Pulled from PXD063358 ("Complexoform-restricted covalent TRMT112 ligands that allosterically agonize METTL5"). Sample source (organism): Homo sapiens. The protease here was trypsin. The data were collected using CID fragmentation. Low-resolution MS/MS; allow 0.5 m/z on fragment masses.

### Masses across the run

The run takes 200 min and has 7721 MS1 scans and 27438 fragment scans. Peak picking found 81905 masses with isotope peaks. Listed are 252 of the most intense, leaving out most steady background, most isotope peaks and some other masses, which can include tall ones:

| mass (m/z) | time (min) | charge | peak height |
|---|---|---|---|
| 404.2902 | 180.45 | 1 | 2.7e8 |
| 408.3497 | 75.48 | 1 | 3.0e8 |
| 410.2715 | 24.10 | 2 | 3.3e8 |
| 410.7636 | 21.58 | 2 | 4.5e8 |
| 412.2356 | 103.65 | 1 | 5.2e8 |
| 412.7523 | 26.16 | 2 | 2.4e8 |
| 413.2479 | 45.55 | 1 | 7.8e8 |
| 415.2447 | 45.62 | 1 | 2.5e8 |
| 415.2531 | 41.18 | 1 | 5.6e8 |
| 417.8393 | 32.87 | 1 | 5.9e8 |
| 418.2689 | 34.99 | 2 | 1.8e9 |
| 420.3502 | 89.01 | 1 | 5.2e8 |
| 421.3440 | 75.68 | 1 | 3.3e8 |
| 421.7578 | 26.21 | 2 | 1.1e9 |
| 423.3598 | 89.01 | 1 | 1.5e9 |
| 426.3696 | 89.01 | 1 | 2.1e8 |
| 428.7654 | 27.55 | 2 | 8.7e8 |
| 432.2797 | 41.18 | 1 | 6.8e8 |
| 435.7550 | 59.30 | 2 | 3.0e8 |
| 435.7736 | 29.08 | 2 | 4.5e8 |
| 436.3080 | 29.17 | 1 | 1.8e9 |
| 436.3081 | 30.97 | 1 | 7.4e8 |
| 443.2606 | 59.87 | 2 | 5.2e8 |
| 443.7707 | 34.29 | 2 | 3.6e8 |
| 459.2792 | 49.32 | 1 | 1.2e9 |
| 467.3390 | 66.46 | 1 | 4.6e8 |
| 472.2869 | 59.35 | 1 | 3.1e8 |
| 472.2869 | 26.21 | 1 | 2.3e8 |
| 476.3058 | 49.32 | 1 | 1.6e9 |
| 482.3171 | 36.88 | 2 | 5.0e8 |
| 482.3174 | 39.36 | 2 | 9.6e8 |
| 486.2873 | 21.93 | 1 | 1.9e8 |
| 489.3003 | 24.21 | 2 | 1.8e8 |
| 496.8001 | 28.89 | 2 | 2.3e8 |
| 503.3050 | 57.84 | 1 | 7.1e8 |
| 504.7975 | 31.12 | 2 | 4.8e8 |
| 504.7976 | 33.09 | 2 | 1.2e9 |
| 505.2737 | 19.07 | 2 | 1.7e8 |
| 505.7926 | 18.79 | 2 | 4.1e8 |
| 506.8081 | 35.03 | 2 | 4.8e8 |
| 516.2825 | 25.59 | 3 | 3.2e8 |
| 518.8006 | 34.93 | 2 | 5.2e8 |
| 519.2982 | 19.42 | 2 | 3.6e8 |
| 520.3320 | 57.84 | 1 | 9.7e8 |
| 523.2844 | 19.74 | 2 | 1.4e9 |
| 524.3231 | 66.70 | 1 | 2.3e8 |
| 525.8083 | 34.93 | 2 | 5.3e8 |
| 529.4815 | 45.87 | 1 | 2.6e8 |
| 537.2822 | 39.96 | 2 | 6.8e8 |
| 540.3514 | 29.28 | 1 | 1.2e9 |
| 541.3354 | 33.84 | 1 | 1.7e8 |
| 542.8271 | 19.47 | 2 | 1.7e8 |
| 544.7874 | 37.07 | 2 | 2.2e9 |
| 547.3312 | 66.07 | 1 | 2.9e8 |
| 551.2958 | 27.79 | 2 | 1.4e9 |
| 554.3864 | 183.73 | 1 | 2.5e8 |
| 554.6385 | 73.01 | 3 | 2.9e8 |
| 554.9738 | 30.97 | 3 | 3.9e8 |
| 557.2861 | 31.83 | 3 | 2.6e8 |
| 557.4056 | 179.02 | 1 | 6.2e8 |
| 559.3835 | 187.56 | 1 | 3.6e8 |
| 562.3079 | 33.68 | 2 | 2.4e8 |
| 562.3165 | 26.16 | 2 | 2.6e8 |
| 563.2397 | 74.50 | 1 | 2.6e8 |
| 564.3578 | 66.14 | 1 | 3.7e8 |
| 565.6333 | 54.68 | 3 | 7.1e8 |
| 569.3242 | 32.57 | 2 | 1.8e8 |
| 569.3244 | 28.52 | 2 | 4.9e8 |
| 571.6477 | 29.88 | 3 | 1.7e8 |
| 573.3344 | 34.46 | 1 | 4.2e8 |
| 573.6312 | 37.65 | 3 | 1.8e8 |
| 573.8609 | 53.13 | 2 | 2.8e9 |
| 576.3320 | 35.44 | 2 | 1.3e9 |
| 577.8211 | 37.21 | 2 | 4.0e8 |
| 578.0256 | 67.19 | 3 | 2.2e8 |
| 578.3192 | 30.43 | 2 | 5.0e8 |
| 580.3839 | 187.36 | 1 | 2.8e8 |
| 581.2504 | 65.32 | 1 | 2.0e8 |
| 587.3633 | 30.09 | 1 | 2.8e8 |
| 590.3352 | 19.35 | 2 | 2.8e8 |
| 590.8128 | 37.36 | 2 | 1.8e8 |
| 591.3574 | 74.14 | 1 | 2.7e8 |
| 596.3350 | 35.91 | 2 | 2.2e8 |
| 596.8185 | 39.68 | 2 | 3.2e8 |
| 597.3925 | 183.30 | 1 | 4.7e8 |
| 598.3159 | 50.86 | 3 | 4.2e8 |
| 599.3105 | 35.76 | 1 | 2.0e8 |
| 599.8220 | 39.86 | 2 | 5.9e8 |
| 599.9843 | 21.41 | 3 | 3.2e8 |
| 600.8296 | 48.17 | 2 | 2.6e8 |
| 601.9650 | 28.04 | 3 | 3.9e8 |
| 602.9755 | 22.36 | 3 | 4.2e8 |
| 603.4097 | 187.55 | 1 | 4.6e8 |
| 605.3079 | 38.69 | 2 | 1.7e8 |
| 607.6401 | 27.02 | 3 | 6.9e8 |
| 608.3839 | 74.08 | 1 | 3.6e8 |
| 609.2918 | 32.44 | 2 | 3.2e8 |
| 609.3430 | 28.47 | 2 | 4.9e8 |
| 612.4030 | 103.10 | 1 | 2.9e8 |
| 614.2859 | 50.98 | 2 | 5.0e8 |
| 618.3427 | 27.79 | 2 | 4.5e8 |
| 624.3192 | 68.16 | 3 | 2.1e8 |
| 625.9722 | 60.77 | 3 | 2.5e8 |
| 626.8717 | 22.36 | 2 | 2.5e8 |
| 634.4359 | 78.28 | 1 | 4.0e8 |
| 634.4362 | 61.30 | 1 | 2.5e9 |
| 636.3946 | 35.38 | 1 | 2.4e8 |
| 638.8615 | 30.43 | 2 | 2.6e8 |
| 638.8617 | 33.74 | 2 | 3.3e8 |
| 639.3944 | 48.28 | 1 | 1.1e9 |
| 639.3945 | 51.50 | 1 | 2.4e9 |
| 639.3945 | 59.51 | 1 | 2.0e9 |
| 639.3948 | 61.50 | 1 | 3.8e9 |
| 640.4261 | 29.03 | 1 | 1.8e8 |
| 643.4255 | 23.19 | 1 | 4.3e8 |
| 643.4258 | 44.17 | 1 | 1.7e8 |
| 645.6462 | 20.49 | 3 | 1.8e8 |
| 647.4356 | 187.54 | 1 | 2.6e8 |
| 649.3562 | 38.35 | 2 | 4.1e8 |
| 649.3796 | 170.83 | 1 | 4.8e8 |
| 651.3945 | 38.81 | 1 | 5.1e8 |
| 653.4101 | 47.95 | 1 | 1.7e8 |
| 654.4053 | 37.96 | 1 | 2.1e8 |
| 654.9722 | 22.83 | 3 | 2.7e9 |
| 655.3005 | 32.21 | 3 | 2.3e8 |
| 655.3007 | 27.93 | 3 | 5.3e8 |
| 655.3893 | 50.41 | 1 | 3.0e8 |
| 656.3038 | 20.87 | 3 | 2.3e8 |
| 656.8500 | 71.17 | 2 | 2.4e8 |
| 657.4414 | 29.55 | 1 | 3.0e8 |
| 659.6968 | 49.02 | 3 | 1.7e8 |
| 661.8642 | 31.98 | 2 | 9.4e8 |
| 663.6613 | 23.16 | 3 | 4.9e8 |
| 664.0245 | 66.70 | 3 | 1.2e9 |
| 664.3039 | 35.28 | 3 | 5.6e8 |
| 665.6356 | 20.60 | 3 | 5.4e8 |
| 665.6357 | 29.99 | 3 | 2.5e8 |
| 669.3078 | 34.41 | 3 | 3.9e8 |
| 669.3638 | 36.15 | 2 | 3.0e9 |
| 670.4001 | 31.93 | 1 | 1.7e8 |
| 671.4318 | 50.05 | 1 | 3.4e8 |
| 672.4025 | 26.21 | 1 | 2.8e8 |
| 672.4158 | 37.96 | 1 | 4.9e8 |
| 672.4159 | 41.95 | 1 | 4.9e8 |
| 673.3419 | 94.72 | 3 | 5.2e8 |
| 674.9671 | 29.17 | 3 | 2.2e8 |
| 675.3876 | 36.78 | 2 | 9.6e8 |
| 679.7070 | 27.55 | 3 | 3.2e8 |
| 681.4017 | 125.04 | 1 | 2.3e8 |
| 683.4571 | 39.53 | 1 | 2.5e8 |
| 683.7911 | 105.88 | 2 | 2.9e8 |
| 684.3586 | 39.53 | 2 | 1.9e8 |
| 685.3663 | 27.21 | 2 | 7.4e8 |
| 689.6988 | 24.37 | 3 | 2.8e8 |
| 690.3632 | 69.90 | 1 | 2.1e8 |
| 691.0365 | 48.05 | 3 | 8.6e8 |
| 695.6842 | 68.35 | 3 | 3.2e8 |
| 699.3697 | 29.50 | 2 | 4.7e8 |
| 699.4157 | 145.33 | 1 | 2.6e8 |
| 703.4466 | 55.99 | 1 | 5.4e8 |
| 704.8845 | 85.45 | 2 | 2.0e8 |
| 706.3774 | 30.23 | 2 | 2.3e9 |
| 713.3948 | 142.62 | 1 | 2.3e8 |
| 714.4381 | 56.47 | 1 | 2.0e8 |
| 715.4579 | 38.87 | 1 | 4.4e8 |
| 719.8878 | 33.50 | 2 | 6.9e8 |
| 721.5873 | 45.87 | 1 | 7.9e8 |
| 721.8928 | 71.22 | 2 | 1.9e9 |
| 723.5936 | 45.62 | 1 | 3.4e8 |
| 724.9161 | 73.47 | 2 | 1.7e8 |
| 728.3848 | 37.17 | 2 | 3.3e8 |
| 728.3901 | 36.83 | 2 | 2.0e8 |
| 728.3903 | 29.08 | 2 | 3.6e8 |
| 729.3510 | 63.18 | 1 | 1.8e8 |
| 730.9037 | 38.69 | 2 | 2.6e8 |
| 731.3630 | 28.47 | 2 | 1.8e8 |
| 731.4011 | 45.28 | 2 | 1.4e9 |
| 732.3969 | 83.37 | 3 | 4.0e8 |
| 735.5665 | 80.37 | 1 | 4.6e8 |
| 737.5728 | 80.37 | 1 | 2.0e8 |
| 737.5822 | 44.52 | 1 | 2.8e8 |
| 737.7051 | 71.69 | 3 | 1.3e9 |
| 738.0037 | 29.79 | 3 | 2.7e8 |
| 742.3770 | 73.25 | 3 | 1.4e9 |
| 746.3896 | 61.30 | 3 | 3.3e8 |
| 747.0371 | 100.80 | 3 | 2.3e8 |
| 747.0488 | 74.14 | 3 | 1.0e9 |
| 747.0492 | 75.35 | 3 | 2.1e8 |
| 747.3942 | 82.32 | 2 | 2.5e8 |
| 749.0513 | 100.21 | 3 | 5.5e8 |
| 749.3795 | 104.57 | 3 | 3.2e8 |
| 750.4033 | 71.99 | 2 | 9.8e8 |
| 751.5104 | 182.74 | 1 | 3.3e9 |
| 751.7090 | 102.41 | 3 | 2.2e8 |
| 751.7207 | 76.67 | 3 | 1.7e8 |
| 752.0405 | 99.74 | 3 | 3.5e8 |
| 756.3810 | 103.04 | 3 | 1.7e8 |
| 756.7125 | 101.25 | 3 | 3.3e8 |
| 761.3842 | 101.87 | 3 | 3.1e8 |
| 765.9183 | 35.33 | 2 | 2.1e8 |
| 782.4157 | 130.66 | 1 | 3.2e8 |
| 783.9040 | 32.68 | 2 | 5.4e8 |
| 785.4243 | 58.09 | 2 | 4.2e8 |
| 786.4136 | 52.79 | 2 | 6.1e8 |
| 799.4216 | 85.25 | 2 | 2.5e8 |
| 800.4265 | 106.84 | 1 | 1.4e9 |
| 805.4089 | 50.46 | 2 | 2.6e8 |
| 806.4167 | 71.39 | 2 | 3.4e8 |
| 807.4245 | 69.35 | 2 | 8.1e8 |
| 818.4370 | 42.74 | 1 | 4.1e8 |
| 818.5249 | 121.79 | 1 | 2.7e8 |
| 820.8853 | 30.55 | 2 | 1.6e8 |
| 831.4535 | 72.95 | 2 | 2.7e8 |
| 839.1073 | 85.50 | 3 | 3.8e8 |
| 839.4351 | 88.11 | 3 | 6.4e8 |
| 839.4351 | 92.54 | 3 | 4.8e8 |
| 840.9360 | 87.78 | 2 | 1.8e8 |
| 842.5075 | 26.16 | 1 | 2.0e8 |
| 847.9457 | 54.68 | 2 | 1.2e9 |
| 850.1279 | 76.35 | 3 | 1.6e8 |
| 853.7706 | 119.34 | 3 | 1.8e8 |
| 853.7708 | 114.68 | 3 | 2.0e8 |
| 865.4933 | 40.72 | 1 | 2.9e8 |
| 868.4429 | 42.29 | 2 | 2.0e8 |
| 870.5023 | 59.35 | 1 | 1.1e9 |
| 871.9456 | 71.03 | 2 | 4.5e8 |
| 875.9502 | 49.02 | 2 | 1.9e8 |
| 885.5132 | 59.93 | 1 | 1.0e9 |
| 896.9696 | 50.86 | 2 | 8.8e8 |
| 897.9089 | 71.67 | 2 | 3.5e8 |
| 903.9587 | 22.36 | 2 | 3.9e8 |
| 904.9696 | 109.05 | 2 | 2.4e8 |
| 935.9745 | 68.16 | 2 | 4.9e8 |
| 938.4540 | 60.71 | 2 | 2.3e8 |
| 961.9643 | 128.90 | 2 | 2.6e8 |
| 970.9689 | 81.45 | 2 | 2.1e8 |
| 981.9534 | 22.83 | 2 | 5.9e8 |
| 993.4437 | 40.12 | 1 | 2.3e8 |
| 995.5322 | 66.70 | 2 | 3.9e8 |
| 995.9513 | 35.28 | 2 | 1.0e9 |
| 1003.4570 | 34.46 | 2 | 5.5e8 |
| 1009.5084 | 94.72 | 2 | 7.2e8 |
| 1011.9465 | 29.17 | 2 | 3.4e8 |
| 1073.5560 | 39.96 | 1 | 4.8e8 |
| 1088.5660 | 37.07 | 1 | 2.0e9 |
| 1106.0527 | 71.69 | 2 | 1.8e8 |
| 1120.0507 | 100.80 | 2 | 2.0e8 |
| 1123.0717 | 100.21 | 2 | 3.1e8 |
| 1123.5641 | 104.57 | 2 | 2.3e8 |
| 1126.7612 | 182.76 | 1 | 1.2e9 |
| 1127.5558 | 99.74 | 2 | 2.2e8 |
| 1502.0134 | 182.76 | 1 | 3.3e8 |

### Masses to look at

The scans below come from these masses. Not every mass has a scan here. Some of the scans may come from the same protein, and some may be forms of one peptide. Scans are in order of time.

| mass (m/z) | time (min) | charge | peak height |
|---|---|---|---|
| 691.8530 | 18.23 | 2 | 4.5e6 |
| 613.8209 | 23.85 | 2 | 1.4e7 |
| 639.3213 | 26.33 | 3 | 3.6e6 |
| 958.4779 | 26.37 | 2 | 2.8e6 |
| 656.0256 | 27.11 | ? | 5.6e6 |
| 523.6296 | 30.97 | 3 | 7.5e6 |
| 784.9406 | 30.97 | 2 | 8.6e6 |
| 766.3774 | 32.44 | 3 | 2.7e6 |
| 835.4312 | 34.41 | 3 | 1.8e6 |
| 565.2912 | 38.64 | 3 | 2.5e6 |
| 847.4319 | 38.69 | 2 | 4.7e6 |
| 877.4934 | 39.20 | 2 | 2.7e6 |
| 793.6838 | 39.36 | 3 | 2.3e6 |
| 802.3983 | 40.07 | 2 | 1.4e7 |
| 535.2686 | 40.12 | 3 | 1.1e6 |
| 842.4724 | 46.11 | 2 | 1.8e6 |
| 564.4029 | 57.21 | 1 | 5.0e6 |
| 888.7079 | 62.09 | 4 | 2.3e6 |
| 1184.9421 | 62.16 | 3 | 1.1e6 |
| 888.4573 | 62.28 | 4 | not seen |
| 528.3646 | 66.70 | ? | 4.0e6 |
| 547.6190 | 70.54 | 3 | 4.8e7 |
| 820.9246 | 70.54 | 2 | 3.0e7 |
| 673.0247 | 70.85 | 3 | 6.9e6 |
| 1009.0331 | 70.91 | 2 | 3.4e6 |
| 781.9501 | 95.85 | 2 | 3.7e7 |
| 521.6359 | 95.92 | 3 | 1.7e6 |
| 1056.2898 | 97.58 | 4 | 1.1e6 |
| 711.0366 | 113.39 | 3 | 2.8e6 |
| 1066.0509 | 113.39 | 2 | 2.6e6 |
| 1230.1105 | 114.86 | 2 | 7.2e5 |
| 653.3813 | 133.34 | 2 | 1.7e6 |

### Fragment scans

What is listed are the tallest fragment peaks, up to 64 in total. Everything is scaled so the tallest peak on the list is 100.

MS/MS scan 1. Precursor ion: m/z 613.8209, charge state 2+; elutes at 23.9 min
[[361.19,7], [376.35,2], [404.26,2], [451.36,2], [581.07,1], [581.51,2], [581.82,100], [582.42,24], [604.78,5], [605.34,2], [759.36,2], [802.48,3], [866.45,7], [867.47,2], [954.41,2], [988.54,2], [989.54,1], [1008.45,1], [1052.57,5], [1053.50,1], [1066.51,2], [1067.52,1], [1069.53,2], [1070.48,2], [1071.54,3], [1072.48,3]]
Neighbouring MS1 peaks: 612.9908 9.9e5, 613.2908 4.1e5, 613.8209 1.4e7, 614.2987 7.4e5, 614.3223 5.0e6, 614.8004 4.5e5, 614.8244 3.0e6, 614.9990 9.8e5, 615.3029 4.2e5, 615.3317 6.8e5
Top hit: [TMTpro]-VM[Oxidation]VTDADR - 90%
Peaks accounted for:
y3 361.19
p-18^2 604.78
b5 866.45
b5 iso1 867.47
b7 1052.57
b7 iso1 1053.50

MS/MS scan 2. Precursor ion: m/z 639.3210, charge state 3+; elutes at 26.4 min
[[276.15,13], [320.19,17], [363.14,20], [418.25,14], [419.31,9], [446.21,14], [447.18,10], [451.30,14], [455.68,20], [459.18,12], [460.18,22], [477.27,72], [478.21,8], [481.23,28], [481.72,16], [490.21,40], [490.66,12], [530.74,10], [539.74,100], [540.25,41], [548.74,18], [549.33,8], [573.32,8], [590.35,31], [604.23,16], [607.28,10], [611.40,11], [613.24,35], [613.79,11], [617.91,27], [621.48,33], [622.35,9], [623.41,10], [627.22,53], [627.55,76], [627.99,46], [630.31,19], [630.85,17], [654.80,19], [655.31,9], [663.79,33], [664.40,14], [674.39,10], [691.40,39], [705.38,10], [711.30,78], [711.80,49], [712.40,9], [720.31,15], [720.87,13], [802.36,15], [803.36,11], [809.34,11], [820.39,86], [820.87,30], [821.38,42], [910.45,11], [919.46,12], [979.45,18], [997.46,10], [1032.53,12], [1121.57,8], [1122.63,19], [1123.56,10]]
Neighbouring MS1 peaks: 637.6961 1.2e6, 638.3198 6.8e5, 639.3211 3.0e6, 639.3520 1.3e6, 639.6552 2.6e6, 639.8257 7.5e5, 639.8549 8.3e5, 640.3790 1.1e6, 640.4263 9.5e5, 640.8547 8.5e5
Top hit: [TMTpro]-STNSDTSVETLNSTR - 99%
Peaks accounted for:
y2 276.15
y3 363.14
y8^2 or y4-17 460.18
y4 477.27
y4 iso1 478.21
b7-18^2 490.21
b8-18^2 539.74
b8^2 548.74
y5-17 573.32
y5 590.35
b3 607.28
b9^2 613.24
b10^2 663.79
y6-17 674.39
y6 691.40
b11-18^2 711.30
b11^2 720.31
b5 809.34
y7 820.39
b13^2 820.87
b6 910.45
y8 919.46
b7-18 979.45
b7 997.46

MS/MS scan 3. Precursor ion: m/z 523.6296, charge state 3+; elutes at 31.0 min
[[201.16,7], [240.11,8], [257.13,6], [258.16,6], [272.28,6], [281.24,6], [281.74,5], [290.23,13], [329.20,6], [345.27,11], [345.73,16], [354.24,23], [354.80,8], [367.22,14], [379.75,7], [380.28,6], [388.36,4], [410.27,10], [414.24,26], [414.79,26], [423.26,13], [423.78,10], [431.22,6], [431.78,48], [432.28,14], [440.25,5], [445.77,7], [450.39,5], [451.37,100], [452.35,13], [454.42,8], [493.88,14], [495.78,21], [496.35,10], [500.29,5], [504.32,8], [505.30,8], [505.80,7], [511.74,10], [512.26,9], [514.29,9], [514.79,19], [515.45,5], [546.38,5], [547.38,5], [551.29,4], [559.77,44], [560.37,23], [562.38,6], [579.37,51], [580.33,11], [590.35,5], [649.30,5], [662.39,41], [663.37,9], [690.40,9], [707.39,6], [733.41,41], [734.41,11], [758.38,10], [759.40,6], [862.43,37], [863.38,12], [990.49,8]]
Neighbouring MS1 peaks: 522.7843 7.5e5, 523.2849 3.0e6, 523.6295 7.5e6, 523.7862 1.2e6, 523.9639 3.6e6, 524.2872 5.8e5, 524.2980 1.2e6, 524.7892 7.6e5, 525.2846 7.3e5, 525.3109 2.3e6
Top hit: [TMTpro]-DLEAEQQK[TMTpro] - 98%
Peaks accounted for:
y2^2 290.23
y3^2 354.24
b4^2 367.22
b5^2 431.78
y1 451.37
y1 iso1 452.35
y5^2 454.42
b6^2 495.78
b7^2 559.77
y2-17 562.38
y2 579.37
y2 iso1 580.33
b3 662.39
b3 iso1 663.37
y3-17 690.40
y3 707.39
b4 733.41
b4 iso1 734.41
b5 862.43
b5 iso1 863.38
b6 990.49

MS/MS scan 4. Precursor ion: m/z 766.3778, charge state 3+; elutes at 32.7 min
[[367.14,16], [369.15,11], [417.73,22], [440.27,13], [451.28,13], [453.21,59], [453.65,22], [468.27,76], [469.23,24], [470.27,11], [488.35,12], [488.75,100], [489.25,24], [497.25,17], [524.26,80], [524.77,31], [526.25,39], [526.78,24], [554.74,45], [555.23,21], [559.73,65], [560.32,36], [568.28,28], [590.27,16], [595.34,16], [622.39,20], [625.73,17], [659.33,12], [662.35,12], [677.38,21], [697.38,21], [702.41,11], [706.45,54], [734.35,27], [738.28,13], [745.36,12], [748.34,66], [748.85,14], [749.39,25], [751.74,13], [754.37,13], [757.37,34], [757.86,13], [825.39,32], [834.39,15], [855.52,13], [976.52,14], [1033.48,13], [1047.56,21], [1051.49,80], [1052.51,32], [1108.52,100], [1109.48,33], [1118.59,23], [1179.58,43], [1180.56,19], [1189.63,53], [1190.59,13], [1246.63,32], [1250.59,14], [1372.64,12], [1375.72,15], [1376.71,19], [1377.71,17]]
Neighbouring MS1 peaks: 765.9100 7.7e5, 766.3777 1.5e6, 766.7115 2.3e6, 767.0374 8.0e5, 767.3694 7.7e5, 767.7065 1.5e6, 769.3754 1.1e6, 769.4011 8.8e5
Top hit: [TMTpro]-YPGPDAAAAAGPEGAEAGAHGR - 99%
Peaks accounted for:
y3 369.15
y14^3 or b5^2 417.73
y4 440.27
b1 468.27
b1 iso1 469.23
y17^3 or b7^2 488.75
y5 497.25
y11^2 526.25
y12^2 554.74
y6 568.28
y13^2 590.27
b3 622.39
y14^2 625.73
y7 697.38
y9 825.39
b5 834.39
b7 976.52
b20^2 or y11-18 1033.48
b8 1047.56
y11 1051.49
y11 iso1 1052.51
y12 1108.52
y12 iso1 1109.48
b9 1118.59
y13 1179.58
y13 iso1 1180.56
b10 1189.63
b10 iso1 1190.59
b11 1246.63
y14 1250.59

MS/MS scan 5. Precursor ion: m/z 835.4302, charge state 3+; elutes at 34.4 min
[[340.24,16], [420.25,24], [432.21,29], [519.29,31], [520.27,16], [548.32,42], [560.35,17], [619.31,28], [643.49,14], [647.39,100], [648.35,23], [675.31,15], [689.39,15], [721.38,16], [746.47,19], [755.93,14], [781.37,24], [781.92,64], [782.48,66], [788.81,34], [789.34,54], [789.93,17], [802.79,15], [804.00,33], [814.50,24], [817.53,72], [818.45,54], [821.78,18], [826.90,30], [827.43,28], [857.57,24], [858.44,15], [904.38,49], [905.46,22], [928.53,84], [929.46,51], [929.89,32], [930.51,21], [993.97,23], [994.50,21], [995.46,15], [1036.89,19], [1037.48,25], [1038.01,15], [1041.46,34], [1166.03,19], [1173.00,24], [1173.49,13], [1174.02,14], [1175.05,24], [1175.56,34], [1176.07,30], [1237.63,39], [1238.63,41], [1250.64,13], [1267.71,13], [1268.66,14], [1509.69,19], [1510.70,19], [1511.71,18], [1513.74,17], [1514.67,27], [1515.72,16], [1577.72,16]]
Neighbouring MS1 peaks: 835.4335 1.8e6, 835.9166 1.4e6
Top hit: [TMTpro]-EGGVPLAPNQPVHGTQADQER - 99%
Peaks accounted for:
y3 432.21
b3 548.32
y11^2 619.31
b4 647.39
b4 iso1 648.35
y6 746.47
y14^2 789.34
b6 857.57
b6 iso1 858.44
y8 904.38
y8 iso1 905.46
b7 928.53
y17^2 929.89
b18^2 1037.48
y9 1041.46
b20^2 1166.03
y11 1237.63
b10-17 1250.64
b10 1267.71

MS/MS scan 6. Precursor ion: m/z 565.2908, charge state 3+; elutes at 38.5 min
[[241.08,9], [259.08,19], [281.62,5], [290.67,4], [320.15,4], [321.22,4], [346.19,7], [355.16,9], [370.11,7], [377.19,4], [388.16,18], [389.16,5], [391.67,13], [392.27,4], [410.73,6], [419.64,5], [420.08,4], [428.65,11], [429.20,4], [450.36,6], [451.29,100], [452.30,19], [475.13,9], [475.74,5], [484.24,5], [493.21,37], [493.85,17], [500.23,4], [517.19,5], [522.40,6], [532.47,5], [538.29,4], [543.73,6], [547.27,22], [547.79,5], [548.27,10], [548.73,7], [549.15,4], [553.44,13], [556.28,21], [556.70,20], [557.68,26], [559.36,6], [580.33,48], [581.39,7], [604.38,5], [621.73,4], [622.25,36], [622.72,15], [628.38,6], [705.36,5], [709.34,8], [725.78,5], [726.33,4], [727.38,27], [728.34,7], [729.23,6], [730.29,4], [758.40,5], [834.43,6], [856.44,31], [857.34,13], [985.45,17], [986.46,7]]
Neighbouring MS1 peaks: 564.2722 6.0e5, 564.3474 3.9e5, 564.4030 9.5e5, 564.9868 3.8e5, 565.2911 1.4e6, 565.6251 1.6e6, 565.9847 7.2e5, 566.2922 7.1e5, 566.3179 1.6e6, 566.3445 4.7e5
Top hit: [TMTpro]-YC[Carbamidomethyl]VEEEEK[TMTpro] - 99%
Peaks accounted for:
y2^2 290.67
y3^2 355.16
b4^2 428.65
y1 451.29
y1 iso1 452.30
b5^2 493.21
b6^2 557.68
y2 580.33
y2 iso1 581.39
b7^2 622.25
b2 628.38
b3 727.38
b3 iso1 728.34
b4 856.44
b4 iso1 857.34
b5 985.45
b5 iso1 986.46

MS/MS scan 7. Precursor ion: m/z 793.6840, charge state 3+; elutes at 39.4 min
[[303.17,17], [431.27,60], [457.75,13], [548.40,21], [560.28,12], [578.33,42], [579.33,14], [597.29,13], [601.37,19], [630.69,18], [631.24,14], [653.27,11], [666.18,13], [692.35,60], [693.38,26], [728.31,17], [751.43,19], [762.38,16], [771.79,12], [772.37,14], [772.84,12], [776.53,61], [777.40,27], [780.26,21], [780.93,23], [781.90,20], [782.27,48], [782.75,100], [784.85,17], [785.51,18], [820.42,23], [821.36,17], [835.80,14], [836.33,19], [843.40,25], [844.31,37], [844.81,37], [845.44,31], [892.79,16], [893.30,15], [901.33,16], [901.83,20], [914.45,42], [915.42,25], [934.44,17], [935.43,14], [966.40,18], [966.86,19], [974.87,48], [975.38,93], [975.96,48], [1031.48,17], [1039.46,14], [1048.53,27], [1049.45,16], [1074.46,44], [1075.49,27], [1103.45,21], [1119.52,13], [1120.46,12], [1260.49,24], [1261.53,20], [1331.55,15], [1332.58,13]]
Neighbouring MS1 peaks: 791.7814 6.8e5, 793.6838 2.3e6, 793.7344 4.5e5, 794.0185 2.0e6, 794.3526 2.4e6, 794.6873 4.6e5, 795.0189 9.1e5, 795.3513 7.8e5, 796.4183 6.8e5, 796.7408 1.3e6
Top hit: [TMTpro]-EYMDAC[Carbamidomethyl]GEANNQNFQQR - 99%
Peaks accounted for:
y2 303.17
y3 431.27
y9^2 or y4-18 560.28
y4 578.33
b2 597.29
b8^2 630.69
y11^2 653.27
y5 692.35
y5 iso1 693.38
b3 728.31
b11^2 780.26
y6 820.42
b4 843.40
b12^2 844.31
b13^2 901.33
b5 914.45
b5 iso1 915.42
y7 934.44
b14^2 975.38
y8-17 1031.48
y8 1048.53
y8 iso1 1049.45
b6 1074.46
b6 iso1 1075.49
a7 or b16^2 1103.45
y9 1119.52
b8 1260.49
b8 iso1 1261.53
b9 1331.55
b9 iso1 1332.58

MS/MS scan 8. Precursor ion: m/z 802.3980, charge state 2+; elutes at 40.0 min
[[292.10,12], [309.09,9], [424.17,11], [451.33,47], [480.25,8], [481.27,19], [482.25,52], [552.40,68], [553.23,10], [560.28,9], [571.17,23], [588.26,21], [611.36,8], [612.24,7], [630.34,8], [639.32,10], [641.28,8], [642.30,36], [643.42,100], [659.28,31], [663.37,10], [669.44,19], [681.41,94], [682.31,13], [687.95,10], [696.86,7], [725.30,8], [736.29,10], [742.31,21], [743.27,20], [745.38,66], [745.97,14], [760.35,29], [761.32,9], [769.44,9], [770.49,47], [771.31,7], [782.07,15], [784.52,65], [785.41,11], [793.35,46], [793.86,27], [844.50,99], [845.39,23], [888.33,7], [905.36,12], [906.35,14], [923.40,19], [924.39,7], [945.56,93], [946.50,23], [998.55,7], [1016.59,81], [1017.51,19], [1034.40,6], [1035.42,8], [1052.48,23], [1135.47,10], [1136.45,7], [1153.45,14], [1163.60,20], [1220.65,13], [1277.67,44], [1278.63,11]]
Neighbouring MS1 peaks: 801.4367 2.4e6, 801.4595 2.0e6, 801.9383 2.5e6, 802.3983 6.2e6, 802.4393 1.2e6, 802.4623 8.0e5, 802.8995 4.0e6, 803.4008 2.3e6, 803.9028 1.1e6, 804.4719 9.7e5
Top hit: NPDGGFATYETK[TMTpro] - 99%
Peaks accounted for:
b3-18 309.09
b5-17 424.17
y1 451.33
y2 552.40
y2 iso1 553.23
a6 560.28
b6-17 571.17
b6 588.26
y9^2 639.32
b7-18 641.28
b7-17 642.30
b7 659.28
y3-18 663.37
y3 681.41
y3 iso1 682.31
y10^2 696.86
b8-18 742.31
y11^2 745.38
b8 760.35
b8 iso1 761.32
p-18^2 793.35
y4 844.50
y4 iso1 845.39
b9-18 905.36
b9-17 906.35
b9 923.40
b9 iso1 924.39
y5 945.56
y5 iso1 946.50
y6-18 998.55
y6 1016.59
y6 iso1 1017.51
b10-18 1034.40
b10-17 1035.42
b10 1052.48
b11-18 1135.47
b11 1153.45
y7 1163.60
y8 1220.65
y9 1277.67
y9 iso1 1278.63

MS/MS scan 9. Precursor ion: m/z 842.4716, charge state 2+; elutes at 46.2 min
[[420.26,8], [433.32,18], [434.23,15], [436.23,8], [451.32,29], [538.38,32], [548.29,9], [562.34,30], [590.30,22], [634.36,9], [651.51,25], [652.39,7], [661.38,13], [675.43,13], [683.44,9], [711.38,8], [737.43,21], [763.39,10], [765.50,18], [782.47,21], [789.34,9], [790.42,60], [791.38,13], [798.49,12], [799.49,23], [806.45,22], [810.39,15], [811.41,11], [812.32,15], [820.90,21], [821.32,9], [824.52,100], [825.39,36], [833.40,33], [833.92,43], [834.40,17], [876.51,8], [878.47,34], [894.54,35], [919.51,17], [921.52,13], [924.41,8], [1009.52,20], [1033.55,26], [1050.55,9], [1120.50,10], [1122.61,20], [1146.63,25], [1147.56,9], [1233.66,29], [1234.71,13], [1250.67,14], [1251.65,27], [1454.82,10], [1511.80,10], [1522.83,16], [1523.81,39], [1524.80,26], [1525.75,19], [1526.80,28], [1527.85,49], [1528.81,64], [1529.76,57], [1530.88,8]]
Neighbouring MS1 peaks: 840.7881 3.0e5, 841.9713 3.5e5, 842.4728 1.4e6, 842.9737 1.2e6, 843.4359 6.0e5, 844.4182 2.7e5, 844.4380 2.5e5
Top hit: [TMTpro]-QELDENISK[TMTpro] - 99%
Peaks accounted for:
b1 433.32
y1 451.32
y2 538.38
b2 562.34
y3 651.51
y3 iso1 652.39
b3 675.43
y4 765.50
b4 790.42
b4 iso1 791.38
p-18^2 833.92
y5-18 876.51
y5 894.54
b5 919.51
y6 1009.52
b6 1033.55
y7 1122.61
b7 1146.63
b7 iso1 1147.56
b8 1233.66
y8 1251.65

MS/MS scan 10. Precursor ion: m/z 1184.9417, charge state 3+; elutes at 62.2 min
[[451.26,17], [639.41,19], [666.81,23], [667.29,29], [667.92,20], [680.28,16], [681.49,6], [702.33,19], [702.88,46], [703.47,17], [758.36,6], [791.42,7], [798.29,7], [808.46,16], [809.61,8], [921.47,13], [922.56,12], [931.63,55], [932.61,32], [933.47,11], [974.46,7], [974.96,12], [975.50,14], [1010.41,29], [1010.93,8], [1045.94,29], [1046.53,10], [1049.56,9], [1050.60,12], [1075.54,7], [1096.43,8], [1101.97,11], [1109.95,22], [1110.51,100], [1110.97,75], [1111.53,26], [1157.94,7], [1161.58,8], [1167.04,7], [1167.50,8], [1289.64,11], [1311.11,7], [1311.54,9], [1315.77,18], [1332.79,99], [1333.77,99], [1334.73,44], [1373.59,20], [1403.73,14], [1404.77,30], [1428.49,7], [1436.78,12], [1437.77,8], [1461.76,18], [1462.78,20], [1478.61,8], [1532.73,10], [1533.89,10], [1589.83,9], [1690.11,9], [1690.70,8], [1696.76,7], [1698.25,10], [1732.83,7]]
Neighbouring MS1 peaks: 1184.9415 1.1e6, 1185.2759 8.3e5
Top hit: [TMTpro]-IRLEDGQTADGQTEEAAEPGEQLQTQK[TMTpro] isolated at M+2 - 40% / [TMTpro]-IRLEDGQTADGQ[Deamidated]TEEAAEPGEQLQTQK[TMTpro] isolated at M+1 - 40% / [TMTpro]-IRLEDGQ[Deamidated]TADGQTEEAAEPGEQLQTQK[TMTpro] isolated at M+1 - 15%
Either deamidation, or the instrument picked a heavier isotope.
Peaks accounted for, taking the likeliest candidate:
y1 451.26
y9^2 666.81
y3 680.28
b10^2 702.33
y4-17 791.42
y4 808.46
y4 iso1 809.61
y5 921.47
y14^2 or b5 931.63
b15^2 974.96
b16^2 1010.41
y16^2 1046.53
y6 1049.56
b18^2 1110.51
y7-17 1161.58
y19^2 1167.50
y22^2 1311.11
b22^2 or y9-17 1315.77
y9 1332.79
y9 iso1 1333.77
b10 1403.73
y10 1461.76
y10 iso1 1462.78
y11 1532.73
y11 iso1 1533.89
y13 1732.83

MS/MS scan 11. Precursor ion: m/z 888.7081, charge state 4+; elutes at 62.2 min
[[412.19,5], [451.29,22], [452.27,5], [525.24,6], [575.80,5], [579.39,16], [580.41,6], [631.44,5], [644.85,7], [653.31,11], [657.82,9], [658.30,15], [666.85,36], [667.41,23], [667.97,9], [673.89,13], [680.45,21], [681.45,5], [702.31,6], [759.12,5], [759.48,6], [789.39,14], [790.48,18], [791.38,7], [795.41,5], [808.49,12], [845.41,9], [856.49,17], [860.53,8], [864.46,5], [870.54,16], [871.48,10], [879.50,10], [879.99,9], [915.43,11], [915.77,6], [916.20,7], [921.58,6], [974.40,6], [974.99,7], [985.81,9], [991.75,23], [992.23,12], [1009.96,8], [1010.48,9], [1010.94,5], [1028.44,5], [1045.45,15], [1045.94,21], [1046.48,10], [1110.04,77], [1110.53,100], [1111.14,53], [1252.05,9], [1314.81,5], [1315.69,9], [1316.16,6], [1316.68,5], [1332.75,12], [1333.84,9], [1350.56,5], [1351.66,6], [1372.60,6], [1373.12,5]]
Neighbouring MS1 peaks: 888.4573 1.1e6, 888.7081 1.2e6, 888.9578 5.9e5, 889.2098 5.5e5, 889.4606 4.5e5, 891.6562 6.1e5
Top hit: [TMTpro]-IRLEDGQTADGQTEEAAEPGEQLQTQK[TMTpro] isolated at M+1 - 98%
Peaks accounted for:
y1 451.29
y1 iso1 452.27
y2 579.39
y2 iso1 580.41
b9^2 644.85
y9^2 666.85
y3 680.45
y3 iso1 681.45
b10^2 702.31
y4-18 790.48
y4-18 iso1 791.38
y4 808.49
b13^2 845.41
y5 921.58
b15^2 974.40
b16^2 1010.48
b17^2 or y26^3 1045.45
b18^2 1110.53
b21^2 1252.05
y9-18 1314.81
b22^2 or y9-17 1315.69
y9 1332.75
y9 iso1 1333.84

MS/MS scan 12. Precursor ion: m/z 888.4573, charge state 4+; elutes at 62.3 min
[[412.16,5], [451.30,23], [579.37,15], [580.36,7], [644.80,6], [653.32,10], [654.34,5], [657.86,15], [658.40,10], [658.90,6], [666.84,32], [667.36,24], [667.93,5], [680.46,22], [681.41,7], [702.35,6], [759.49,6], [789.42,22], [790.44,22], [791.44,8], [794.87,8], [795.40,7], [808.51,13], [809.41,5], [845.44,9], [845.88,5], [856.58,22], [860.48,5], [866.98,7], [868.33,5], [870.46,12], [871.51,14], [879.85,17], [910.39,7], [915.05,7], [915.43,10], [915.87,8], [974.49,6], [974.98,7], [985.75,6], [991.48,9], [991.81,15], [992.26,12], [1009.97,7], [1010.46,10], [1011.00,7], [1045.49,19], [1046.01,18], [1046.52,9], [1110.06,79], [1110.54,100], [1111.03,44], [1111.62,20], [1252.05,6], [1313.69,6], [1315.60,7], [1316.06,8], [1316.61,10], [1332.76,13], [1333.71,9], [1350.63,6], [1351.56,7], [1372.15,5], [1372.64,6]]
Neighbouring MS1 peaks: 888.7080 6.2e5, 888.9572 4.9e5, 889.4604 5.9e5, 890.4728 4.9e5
Top hit: [TMTpro]-IRLEDGQTADGQTEEAAEPGEQLQTQK[TMTpro] - 99%
Peaks accounted for:
y1 451.30
y2 579.37
y2 iso1 580.36
b9^2 644.80
y9^2 666.84
y3 680.46
y3 iso1 681.41
b10^2 702.35
y4-18 790.44
b12^2 794.87
y4 808.51
y4 iso1 809.41
b13^2 845.44
y13^2 866.98
b15^2 974.49
b16^2 1010.46
b17^2 or y26^3 1045.49
b18^2 1110.54
b22^2 1316.06
y9 1332.76
y9 iso1 1333.71
b23^2 1372.15

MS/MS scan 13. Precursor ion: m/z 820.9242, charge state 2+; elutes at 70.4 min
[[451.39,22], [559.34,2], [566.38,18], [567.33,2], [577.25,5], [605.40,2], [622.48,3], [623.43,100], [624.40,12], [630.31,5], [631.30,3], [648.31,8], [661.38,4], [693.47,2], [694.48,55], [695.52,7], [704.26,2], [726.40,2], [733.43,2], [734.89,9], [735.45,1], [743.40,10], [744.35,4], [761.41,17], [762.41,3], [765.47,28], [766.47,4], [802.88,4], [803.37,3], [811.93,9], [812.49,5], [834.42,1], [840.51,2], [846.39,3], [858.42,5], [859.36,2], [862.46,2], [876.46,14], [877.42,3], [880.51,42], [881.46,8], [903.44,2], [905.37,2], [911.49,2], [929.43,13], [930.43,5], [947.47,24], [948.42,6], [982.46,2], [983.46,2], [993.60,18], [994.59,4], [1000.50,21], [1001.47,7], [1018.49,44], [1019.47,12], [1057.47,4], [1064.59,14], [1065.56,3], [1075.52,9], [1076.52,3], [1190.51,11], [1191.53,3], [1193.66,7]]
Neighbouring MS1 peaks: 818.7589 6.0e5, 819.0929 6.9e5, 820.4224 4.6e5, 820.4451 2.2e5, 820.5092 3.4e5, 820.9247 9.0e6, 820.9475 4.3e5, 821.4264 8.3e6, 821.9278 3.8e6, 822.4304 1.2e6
Top hit: TAFQEALDAAGDK[TMTpro] - 99%
Peaks accounted for:
y1 451.39
y2 566.38
y2 iso1 567.33
b5 577.25
y3-18 605.40
y3 623.43
y3 iso1 624.40
b6-18 630.31
b6 648.31
y10^2 661.38
y4 694.48
y4 iso1 695.52
y11^2 734.89
b7-18 743.40
b7 761.41
b7 iso1 762.41
y5 765.47
y5 iso1 766.47
p-18^2 811.93
b8-18 858.42
y6-18 862.46
b8 876.46
b8 iso1 877.42
y6 880.51
y6 iso1 881.46
b9-18 929.43
b9 947.47
b9 iso1 948.42
y7 993.60
y7 iso1 994.59
b10-18 1000.50
b10 1018.49
b10 iso1 1019.47
b11-18 1057.47
y8 1064.59
y8 iso1 1065.56
b11 1075.52
b11 iso1 1076.52
b12 1190.51
b12 iso1 1191.53
y9 1193.66

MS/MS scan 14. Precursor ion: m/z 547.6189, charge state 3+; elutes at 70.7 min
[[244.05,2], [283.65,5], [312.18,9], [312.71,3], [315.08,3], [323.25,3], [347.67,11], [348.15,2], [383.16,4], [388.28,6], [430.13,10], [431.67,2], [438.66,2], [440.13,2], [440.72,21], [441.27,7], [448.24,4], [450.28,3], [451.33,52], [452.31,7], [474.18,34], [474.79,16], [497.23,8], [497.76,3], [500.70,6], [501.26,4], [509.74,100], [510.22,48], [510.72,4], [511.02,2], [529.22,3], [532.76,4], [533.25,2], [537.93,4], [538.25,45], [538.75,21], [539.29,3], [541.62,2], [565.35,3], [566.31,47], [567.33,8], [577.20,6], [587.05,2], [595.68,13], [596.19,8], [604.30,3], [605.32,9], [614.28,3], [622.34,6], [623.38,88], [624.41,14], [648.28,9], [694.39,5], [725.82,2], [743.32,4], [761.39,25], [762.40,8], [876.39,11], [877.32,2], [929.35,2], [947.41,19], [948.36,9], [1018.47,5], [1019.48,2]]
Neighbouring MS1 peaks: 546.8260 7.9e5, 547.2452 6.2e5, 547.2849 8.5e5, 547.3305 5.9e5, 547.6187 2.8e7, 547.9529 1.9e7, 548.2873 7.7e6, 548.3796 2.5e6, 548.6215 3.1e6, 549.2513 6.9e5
The same neutral mass as scan 13, in a different charge state and at about the same time. The peaks in common include that scan's b7, b8, b9, b10, y1, y2, y3 and y4.
Top hit: TAFQEALDAAGDK[TMTpro] - 99%
Peaks accounted for:
y2^2 283.65
y3^2 312.18
y4^2 347.67
b8^2 438.66
y6^2 440.72
b4 448.24
y1 451.33
y1 iso1 452.31
b9^2 474.18
y7^2 497.23
b10^2 509.74
y8^2 532.76
b11^2 538.25
y2 566.31
y2 iso1 567.33
b5 577.20
b12^2 595.68
y3-18 605.32
y3 623.38
y3 iso1 624.41
b6 648.28
y4 694.39
b7-18 743.32
b7 761.39
b7 iso1 762.40
b8 876.39
b8 iso1 877.32
b9 947.41
b9 iso1 948.36
b10 1018.47
b10 iso1 1019.48

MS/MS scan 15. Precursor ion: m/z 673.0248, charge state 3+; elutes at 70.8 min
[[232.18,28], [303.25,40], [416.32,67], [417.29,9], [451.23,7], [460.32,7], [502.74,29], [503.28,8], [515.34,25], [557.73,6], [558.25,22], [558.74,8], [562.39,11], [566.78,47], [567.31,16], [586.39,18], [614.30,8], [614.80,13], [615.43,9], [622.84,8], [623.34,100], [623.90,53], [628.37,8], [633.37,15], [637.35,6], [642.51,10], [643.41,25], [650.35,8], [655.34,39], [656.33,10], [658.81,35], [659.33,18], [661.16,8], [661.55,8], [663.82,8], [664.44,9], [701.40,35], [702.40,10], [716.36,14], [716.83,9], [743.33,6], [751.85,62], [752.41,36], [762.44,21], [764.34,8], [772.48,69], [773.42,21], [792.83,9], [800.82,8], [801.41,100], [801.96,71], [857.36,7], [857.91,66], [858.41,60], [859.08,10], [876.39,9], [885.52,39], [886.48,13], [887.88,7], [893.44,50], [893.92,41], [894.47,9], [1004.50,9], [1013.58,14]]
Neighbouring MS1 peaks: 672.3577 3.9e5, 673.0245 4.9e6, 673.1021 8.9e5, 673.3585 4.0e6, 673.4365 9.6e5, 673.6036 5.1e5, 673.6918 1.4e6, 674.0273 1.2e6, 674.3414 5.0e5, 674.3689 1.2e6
Top hit: [TMTpro]-QEAENQQLADAVLAGR - 99%
Peaks accounted for:
y2 232.18
y3 303.25
y4 416.32
y4 iso1 417.29
y5 515.34
b2 562.39
y6 586.39
b8-18^2 614.30
b8^2 623.34
y12^2 628.37
b3 633.37
b9^2 658.81
y7 701.40
y7 iso1 702.40
b10^2 716.36
b11^2 751.85
b4 762.44
y8 772.48
y8 iso1 773.42
b12^2 801.41
b13^2 857.91
b5 876.39
y9 885.52
y9 iso1 886.48
b14^2 893.44
b6 1004.50
y10 1013.58

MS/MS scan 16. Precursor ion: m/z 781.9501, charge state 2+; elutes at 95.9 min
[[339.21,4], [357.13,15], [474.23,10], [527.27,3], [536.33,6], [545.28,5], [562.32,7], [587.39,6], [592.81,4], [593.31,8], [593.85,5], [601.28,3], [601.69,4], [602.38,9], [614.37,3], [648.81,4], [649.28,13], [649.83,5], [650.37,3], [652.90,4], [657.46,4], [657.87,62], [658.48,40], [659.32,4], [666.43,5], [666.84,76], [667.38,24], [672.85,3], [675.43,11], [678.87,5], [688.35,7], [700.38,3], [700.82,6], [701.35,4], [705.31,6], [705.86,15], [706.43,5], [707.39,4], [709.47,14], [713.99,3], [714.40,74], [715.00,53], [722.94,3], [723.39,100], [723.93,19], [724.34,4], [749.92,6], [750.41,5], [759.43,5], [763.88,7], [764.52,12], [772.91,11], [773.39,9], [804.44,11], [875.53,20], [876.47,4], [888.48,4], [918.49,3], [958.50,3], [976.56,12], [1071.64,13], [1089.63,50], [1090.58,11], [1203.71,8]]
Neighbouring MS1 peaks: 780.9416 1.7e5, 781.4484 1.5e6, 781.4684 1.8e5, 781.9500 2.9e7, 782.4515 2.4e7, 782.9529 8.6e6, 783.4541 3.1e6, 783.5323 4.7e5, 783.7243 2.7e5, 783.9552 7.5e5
Top hit: EK[TMTpro]LEATINELV - 99%
Peaks accounted for:
y4 474.23
b2-17 545.28
b2 562.32
y5 587.39
b8^2 602.38
b3-18 657.46
b3-17 658.48
b3-17 iso1 659.32
b9^2 666.84
b3 675.43
y6 688.35
b10^2 723.39
y7 759.43
p-18^2 772.91
b4 804.44
b5 875.53
b5 iso1 876.47
y8 888.48
b6-18 958.50
b6 976.56
b7-18 1071.64
b7 1089.63
b7 iso1 1090.58
b8 1203.71

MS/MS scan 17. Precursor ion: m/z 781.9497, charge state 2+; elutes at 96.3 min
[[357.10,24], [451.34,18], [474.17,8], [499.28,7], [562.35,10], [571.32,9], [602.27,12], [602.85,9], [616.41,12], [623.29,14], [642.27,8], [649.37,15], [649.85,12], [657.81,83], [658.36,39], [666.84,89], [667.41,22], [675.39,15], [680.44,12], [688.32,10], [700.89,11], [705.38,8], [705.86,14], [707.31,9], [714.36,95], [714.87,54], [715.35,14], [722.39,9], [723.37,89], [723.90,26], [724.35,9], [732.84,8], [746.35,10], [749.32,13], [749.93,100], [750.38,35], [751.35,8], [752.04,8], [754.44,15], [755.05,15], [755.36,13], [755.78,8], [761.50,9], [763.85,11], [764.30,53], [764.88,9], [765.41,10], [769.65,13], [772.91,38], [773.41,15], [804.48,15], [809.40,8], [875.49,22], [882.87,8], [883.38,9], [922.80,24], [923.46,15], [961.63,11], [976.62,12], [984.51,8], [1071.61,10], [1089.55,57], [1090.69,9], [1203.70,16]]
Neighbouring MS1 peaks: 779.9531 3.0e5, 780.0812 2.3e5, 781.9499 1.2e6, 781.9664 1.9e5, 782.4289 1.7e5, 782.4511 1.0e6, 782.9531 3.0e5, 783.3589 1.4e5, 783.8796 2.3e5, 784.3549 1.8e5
The same precursor as scan 16 and at about the same time. The peaks in common include that scan's b5, b6, b7, b8, b9^2, b10^2, y4 and y6.
Top hit: EK[TMTpro]LEATINELV - 99%
Peaks accounted for:
y4 474.17
b2 562.35
b3-17 658.36
b9^2 666.84
b3 675.39
y6 688.32
b10^2 723.37
p-18^2 772.91
b4 804.48
b5 875.49
b6 976.62
y9-17 984.51
b7-18 1071.61
b7 1089.55
b7 iso1 1090.69
b8 1203.70

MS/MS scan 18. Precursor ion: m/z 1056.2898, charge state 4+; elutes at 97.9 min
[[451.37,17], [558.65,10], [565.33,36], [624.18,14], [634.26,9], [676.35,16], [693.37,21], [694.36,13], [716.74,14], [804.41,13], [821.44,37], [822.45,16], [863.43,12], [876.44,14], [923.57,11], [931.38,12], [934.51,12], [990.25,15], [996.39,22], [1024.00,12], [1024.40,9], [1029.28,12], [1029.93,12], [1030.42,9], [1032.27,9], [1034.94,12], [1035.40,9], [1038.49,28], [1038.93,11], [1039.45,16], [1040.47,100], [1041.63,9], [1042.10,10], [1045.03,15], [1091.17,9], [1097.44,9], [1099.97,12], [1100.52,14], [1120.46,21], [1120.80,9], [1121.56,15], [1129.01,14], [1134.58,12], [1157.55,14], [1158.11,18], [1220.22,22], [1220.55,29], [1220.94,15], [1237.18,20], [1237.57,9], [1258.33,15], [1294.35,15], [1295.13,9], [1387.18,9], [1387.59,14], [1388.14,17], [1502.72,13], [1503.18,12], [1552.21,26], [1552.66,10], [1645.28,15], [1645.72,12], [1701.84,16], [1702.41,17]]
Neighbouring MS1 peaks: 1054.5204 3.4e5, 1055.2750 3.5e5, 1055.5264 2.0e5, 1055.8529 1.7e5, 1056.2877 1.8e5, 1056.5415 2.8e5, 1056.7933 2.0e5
Top hit: [TMTpro]-EAELENSGLALYDGK[TMTpro]DGTDGETEVGEIQQNK[TMTpro] - 99%
Peaks accounted for:
y1 451.37
y2 565.33
b3 634.26
y3-17 676.35
y3 693.37
y3 iso1 694.36
y4-17 804.41
y4 821.44
y4 iso1 822.45
b5 876.44
y20^3 931.38
y5 934.51
b15-18^2 1091.17
b15^2 1100.52
y7 1120.46
b8 1134.58
b16^2 1157.55
b19^2 1294.35
b21^2 or y20-18^2 1387.18
b23^2 1502.72
b24^2 1552.21
b26^2 1645.28
b27^2 1701.84

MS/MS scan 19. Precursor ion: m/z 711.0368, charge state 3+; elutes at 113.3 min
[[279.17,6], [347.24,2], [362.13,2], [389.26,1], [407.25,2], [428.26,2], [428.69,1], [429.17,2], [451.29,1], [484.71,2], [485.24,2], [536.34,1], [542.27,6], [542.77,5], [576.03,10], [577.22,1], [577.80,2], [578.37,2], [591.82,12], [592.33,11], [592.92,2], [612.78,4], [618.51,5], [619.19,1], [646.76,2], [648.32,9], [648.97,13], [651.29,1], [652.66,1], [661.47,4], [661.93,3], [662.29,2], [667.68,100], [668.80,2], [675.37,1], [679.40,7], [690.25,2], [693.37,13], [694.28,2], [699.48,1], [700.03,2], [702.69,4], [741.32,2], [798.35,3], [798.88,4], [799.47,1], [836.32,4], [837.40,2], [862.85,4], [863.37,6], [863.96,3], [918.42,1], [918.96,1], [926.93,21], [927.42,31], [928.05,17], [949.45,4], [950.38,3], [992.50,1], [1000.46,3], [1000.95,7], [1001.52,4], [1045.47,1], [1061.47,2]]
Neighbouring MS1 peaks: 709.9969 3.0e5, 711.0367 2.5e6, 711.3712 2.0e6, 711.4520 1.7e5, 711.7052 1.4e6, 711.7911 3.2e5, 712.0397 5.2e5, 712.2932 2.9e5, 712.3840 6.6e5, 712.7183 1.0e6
Top hit: [TMTpro]-LGEHNIDVLEGNEQFI - 99%
Peaks accounted for:
y2 279.17
b7^2 542.27
b8^2 591.82
b9^2 648.32
y6-17 690.25
b12^2 798.35
y7 836.32
y7 iso1 837.40
b13^2 862.85
b14^2 927.42
y8 949.45
b15^2 1000.46

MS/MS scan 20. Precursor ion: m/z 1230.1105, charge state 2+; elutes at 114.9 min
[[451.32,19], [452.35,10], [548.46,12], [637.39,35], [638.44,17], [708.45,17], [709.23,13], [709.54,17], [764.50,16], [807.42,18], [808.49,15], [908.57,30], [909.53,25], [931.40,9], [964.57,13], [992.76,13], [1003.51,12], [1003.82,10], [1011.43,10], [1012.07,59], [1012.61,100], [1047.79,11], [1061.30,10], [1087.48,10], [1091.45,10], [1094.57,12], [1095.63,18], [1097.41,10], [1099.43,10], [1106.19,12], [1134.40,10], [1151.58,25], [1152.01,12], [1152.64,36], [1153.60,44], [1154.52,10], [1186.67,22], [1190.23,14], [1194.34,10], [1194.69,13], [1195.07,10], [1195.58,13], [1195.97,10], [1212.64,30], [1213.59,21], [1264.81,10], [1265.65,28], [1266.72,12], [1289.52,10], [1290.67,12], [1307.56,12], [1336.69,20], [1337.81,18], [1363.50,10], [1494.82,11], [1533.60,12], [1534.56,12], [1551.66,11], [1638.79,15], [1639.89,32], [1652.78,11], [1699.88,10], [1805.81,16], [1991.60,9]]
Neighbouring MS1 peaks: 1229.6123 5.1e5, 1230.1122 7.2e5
Top hit: none found

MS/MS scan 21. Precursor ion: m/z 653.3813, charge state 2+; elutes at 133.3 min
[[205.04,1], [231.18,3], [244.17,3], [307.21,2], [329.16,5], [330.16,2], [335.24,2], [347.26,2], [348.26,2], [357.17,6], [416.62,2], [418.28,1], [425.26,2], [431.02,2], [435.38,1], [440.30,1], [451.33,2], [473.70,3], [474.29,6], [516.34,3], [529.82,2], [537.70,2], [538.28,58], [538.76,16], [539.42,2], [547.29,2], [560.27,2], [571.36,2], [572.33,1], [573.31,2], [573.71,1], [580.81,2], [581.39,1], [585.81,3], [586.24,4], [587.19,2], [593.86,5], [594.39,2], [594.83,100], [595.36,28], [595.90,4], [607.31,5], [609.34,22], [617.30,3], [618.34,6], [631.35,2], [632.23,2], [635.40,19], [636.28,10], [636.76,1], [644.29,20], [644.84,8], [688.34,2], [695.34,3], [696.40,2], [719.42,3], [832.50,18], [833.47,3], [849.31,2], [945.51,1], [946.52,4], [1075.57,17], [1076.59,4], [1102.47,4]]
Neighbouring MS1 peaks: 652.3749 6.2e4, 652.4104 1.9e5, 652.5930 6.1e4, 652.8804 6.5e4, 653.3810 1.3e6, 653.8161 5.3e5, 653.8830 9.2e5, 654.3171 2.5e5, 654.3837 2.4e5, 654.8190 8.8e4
Relative to scan 17, this peptide measures about 257.14 Da lighter. The peaks in common include that scan's y4. Moved by the same mass: that scan's b5 to 618.34 (b3 here), b6 to 719.42 (b4 here), b7 to 832.50 (b5 here), b8 to 946.52 (b6 here).
Top hit: [TMTpro]-LEATINELV - 99%
Peaks accounted for:
y2 231.18
y4 474.29
b3 618.34
p-18^2 644.29
b4 719.42
b5 832.50
b5 iso1 833.47
b6 946.52
b7 1075.57
b7 iso1 1076.59

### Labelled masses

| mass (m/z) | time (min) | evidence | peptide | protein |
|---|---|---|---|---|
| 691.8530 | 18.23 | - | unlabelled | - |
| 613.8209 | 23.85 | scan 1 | [TMTpro]-VM[Oxidation]VTDADR | GTF2I |
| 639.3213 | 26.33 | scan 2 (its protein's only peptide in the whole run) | [TMTpro]-STNSDTSVETLNSTR | ARHGAP15 (rests on one peptide) |
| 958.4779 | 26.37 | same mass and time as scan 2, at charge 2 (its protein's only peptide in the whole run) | [TMTpro]-STNSDTSVETLNSTR | ARHGAP15 (rests on one peptide) |
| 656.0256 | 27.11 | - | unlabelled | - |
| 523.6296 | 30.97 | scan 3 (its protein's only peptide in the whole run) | [TMTpro]-DLEAEQQK[TMTpro] | NDC80 (rests on one peptide) |
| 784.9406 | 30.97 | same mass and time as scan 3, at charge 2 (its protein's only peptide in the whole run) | [TMTpro]-DLEAEQQK[TMTpro] | NDC80 (rests on one peptide) |
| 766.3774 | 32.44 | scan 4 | [TMTpro]-YPGPDAAAAAGPEGAEAGAHGR | DDX51 |
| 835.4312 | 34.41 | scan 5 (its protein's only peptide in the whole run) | [TMTpro]-EGGVPLAPNQPVHGTQADQER | ATG13 (rests on one peptide) |
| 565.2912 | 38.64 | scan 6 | [TMTpro]-YC[Carbamidomethyl]VEEEEK[TMTpro] | GTF2I |
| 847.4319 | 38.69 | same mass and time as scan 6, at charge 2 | [TMTpro]-YC[Carbamidomethyl]VEEEEK[TMTpro] | GTF2I |
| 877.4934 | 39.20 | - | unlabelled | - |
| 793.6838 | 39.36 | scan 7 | [TMTpro]-EYMDAC[Carbamidomethyl]GEANNQNFQQR | ZCCHC8 |
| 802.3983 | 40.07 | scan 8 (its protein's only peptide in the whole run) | NPDGGFATYETK[TMTpro] | LSS (rests on one peptide) |
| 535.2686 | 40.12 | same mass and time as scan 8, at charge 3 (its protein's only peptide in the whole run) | NPDGGFATYETK[TMTpro] | LSS (rests on one peptide) |
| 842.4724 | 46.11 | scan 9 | [TMTpro]-QELDENISK[TMTpro] | SETX |
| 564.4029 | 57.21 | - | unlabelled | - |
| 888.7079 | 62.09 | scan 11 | [TMTpro]-IRLEDGQTADGQTEEAAEPGEQLQTQK[TMTpro] isolated at M+1 | DUS3L |
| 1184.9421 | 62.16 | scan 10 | [TMTpro]-IRLEDGQTADGQTEEAAEPGEQLQTQK[TMTpro] isolated at M+2 (uncertain) | DUS3L |
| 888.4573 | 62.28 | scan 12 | [TMTpro]-IRLEDGQTADGQTEEAAEPGEQLQTQK[TMTpro] | DUS3L |
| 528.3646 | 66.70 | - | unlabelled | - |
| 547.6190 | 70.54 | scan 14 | TAFQEALDAAGDK[TMTpro] | TXN |
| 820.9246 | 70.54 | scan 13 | TAFQEALDAAGDK[TMTpro] | TXN |
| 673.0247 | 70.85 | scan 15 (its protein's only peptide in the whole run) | [TMTpro]-QEAENQQLADAVLAGR | PMF1 (rests on one peptide) |
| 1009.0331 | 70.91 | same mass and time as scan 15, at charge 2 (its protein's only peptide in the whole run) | [TMTpro]-QEAENQQLADAVLAGR | PMF1 (rests on one peptide) |
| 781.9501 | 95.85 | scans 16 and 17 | EK[TMTpro]LEATINELV | TXN |
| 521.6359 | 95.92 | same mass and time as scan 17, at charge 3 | EK[TMTpro]LEATINELV | TXN |
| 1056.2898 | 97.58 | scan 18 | [TMTpro]-EAELENSGLALYDGK[TMTpro]DGTDGETEVGEIQQNK[TMTpro] | ZCCHC8 |
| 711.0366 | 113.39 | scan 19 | [TMTpro]-LGEHNIDVLEGNEQFI | Trypsin (P00761) of Sus scrofa, a contaminant |
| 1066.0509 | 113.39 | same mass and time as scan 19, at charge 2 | [TMTpro]-LGEHNIDVLEGNEQFI | Trypsin (P00761) of Sus scrofa, a contaminant |
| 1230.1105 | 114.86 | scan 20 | unlabelled | - |
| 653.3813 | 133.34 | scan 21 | [TMTpro]-LEATINELV | TXN |

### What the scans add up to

- Scans 1 and 6: 2 peptides of General transcription factor II-I (GTF2I, P78347). These scans cover residues 79-86 and 199-206 of its 998 residues.
- Scans 7 and 18: 2 peptides of Zinc finger CCHC domain-containing protein 8 (ZCCHC8, Q6NZY4). These scans cover residues 257-273 and 325-355 of its 707 residues.
- Scans 13, 14, 16, 17 and 21: 3 peptides of Thioredoxin (TXN, P10599). These scans cover residues 9-21 and 95-105 of its 105 residues.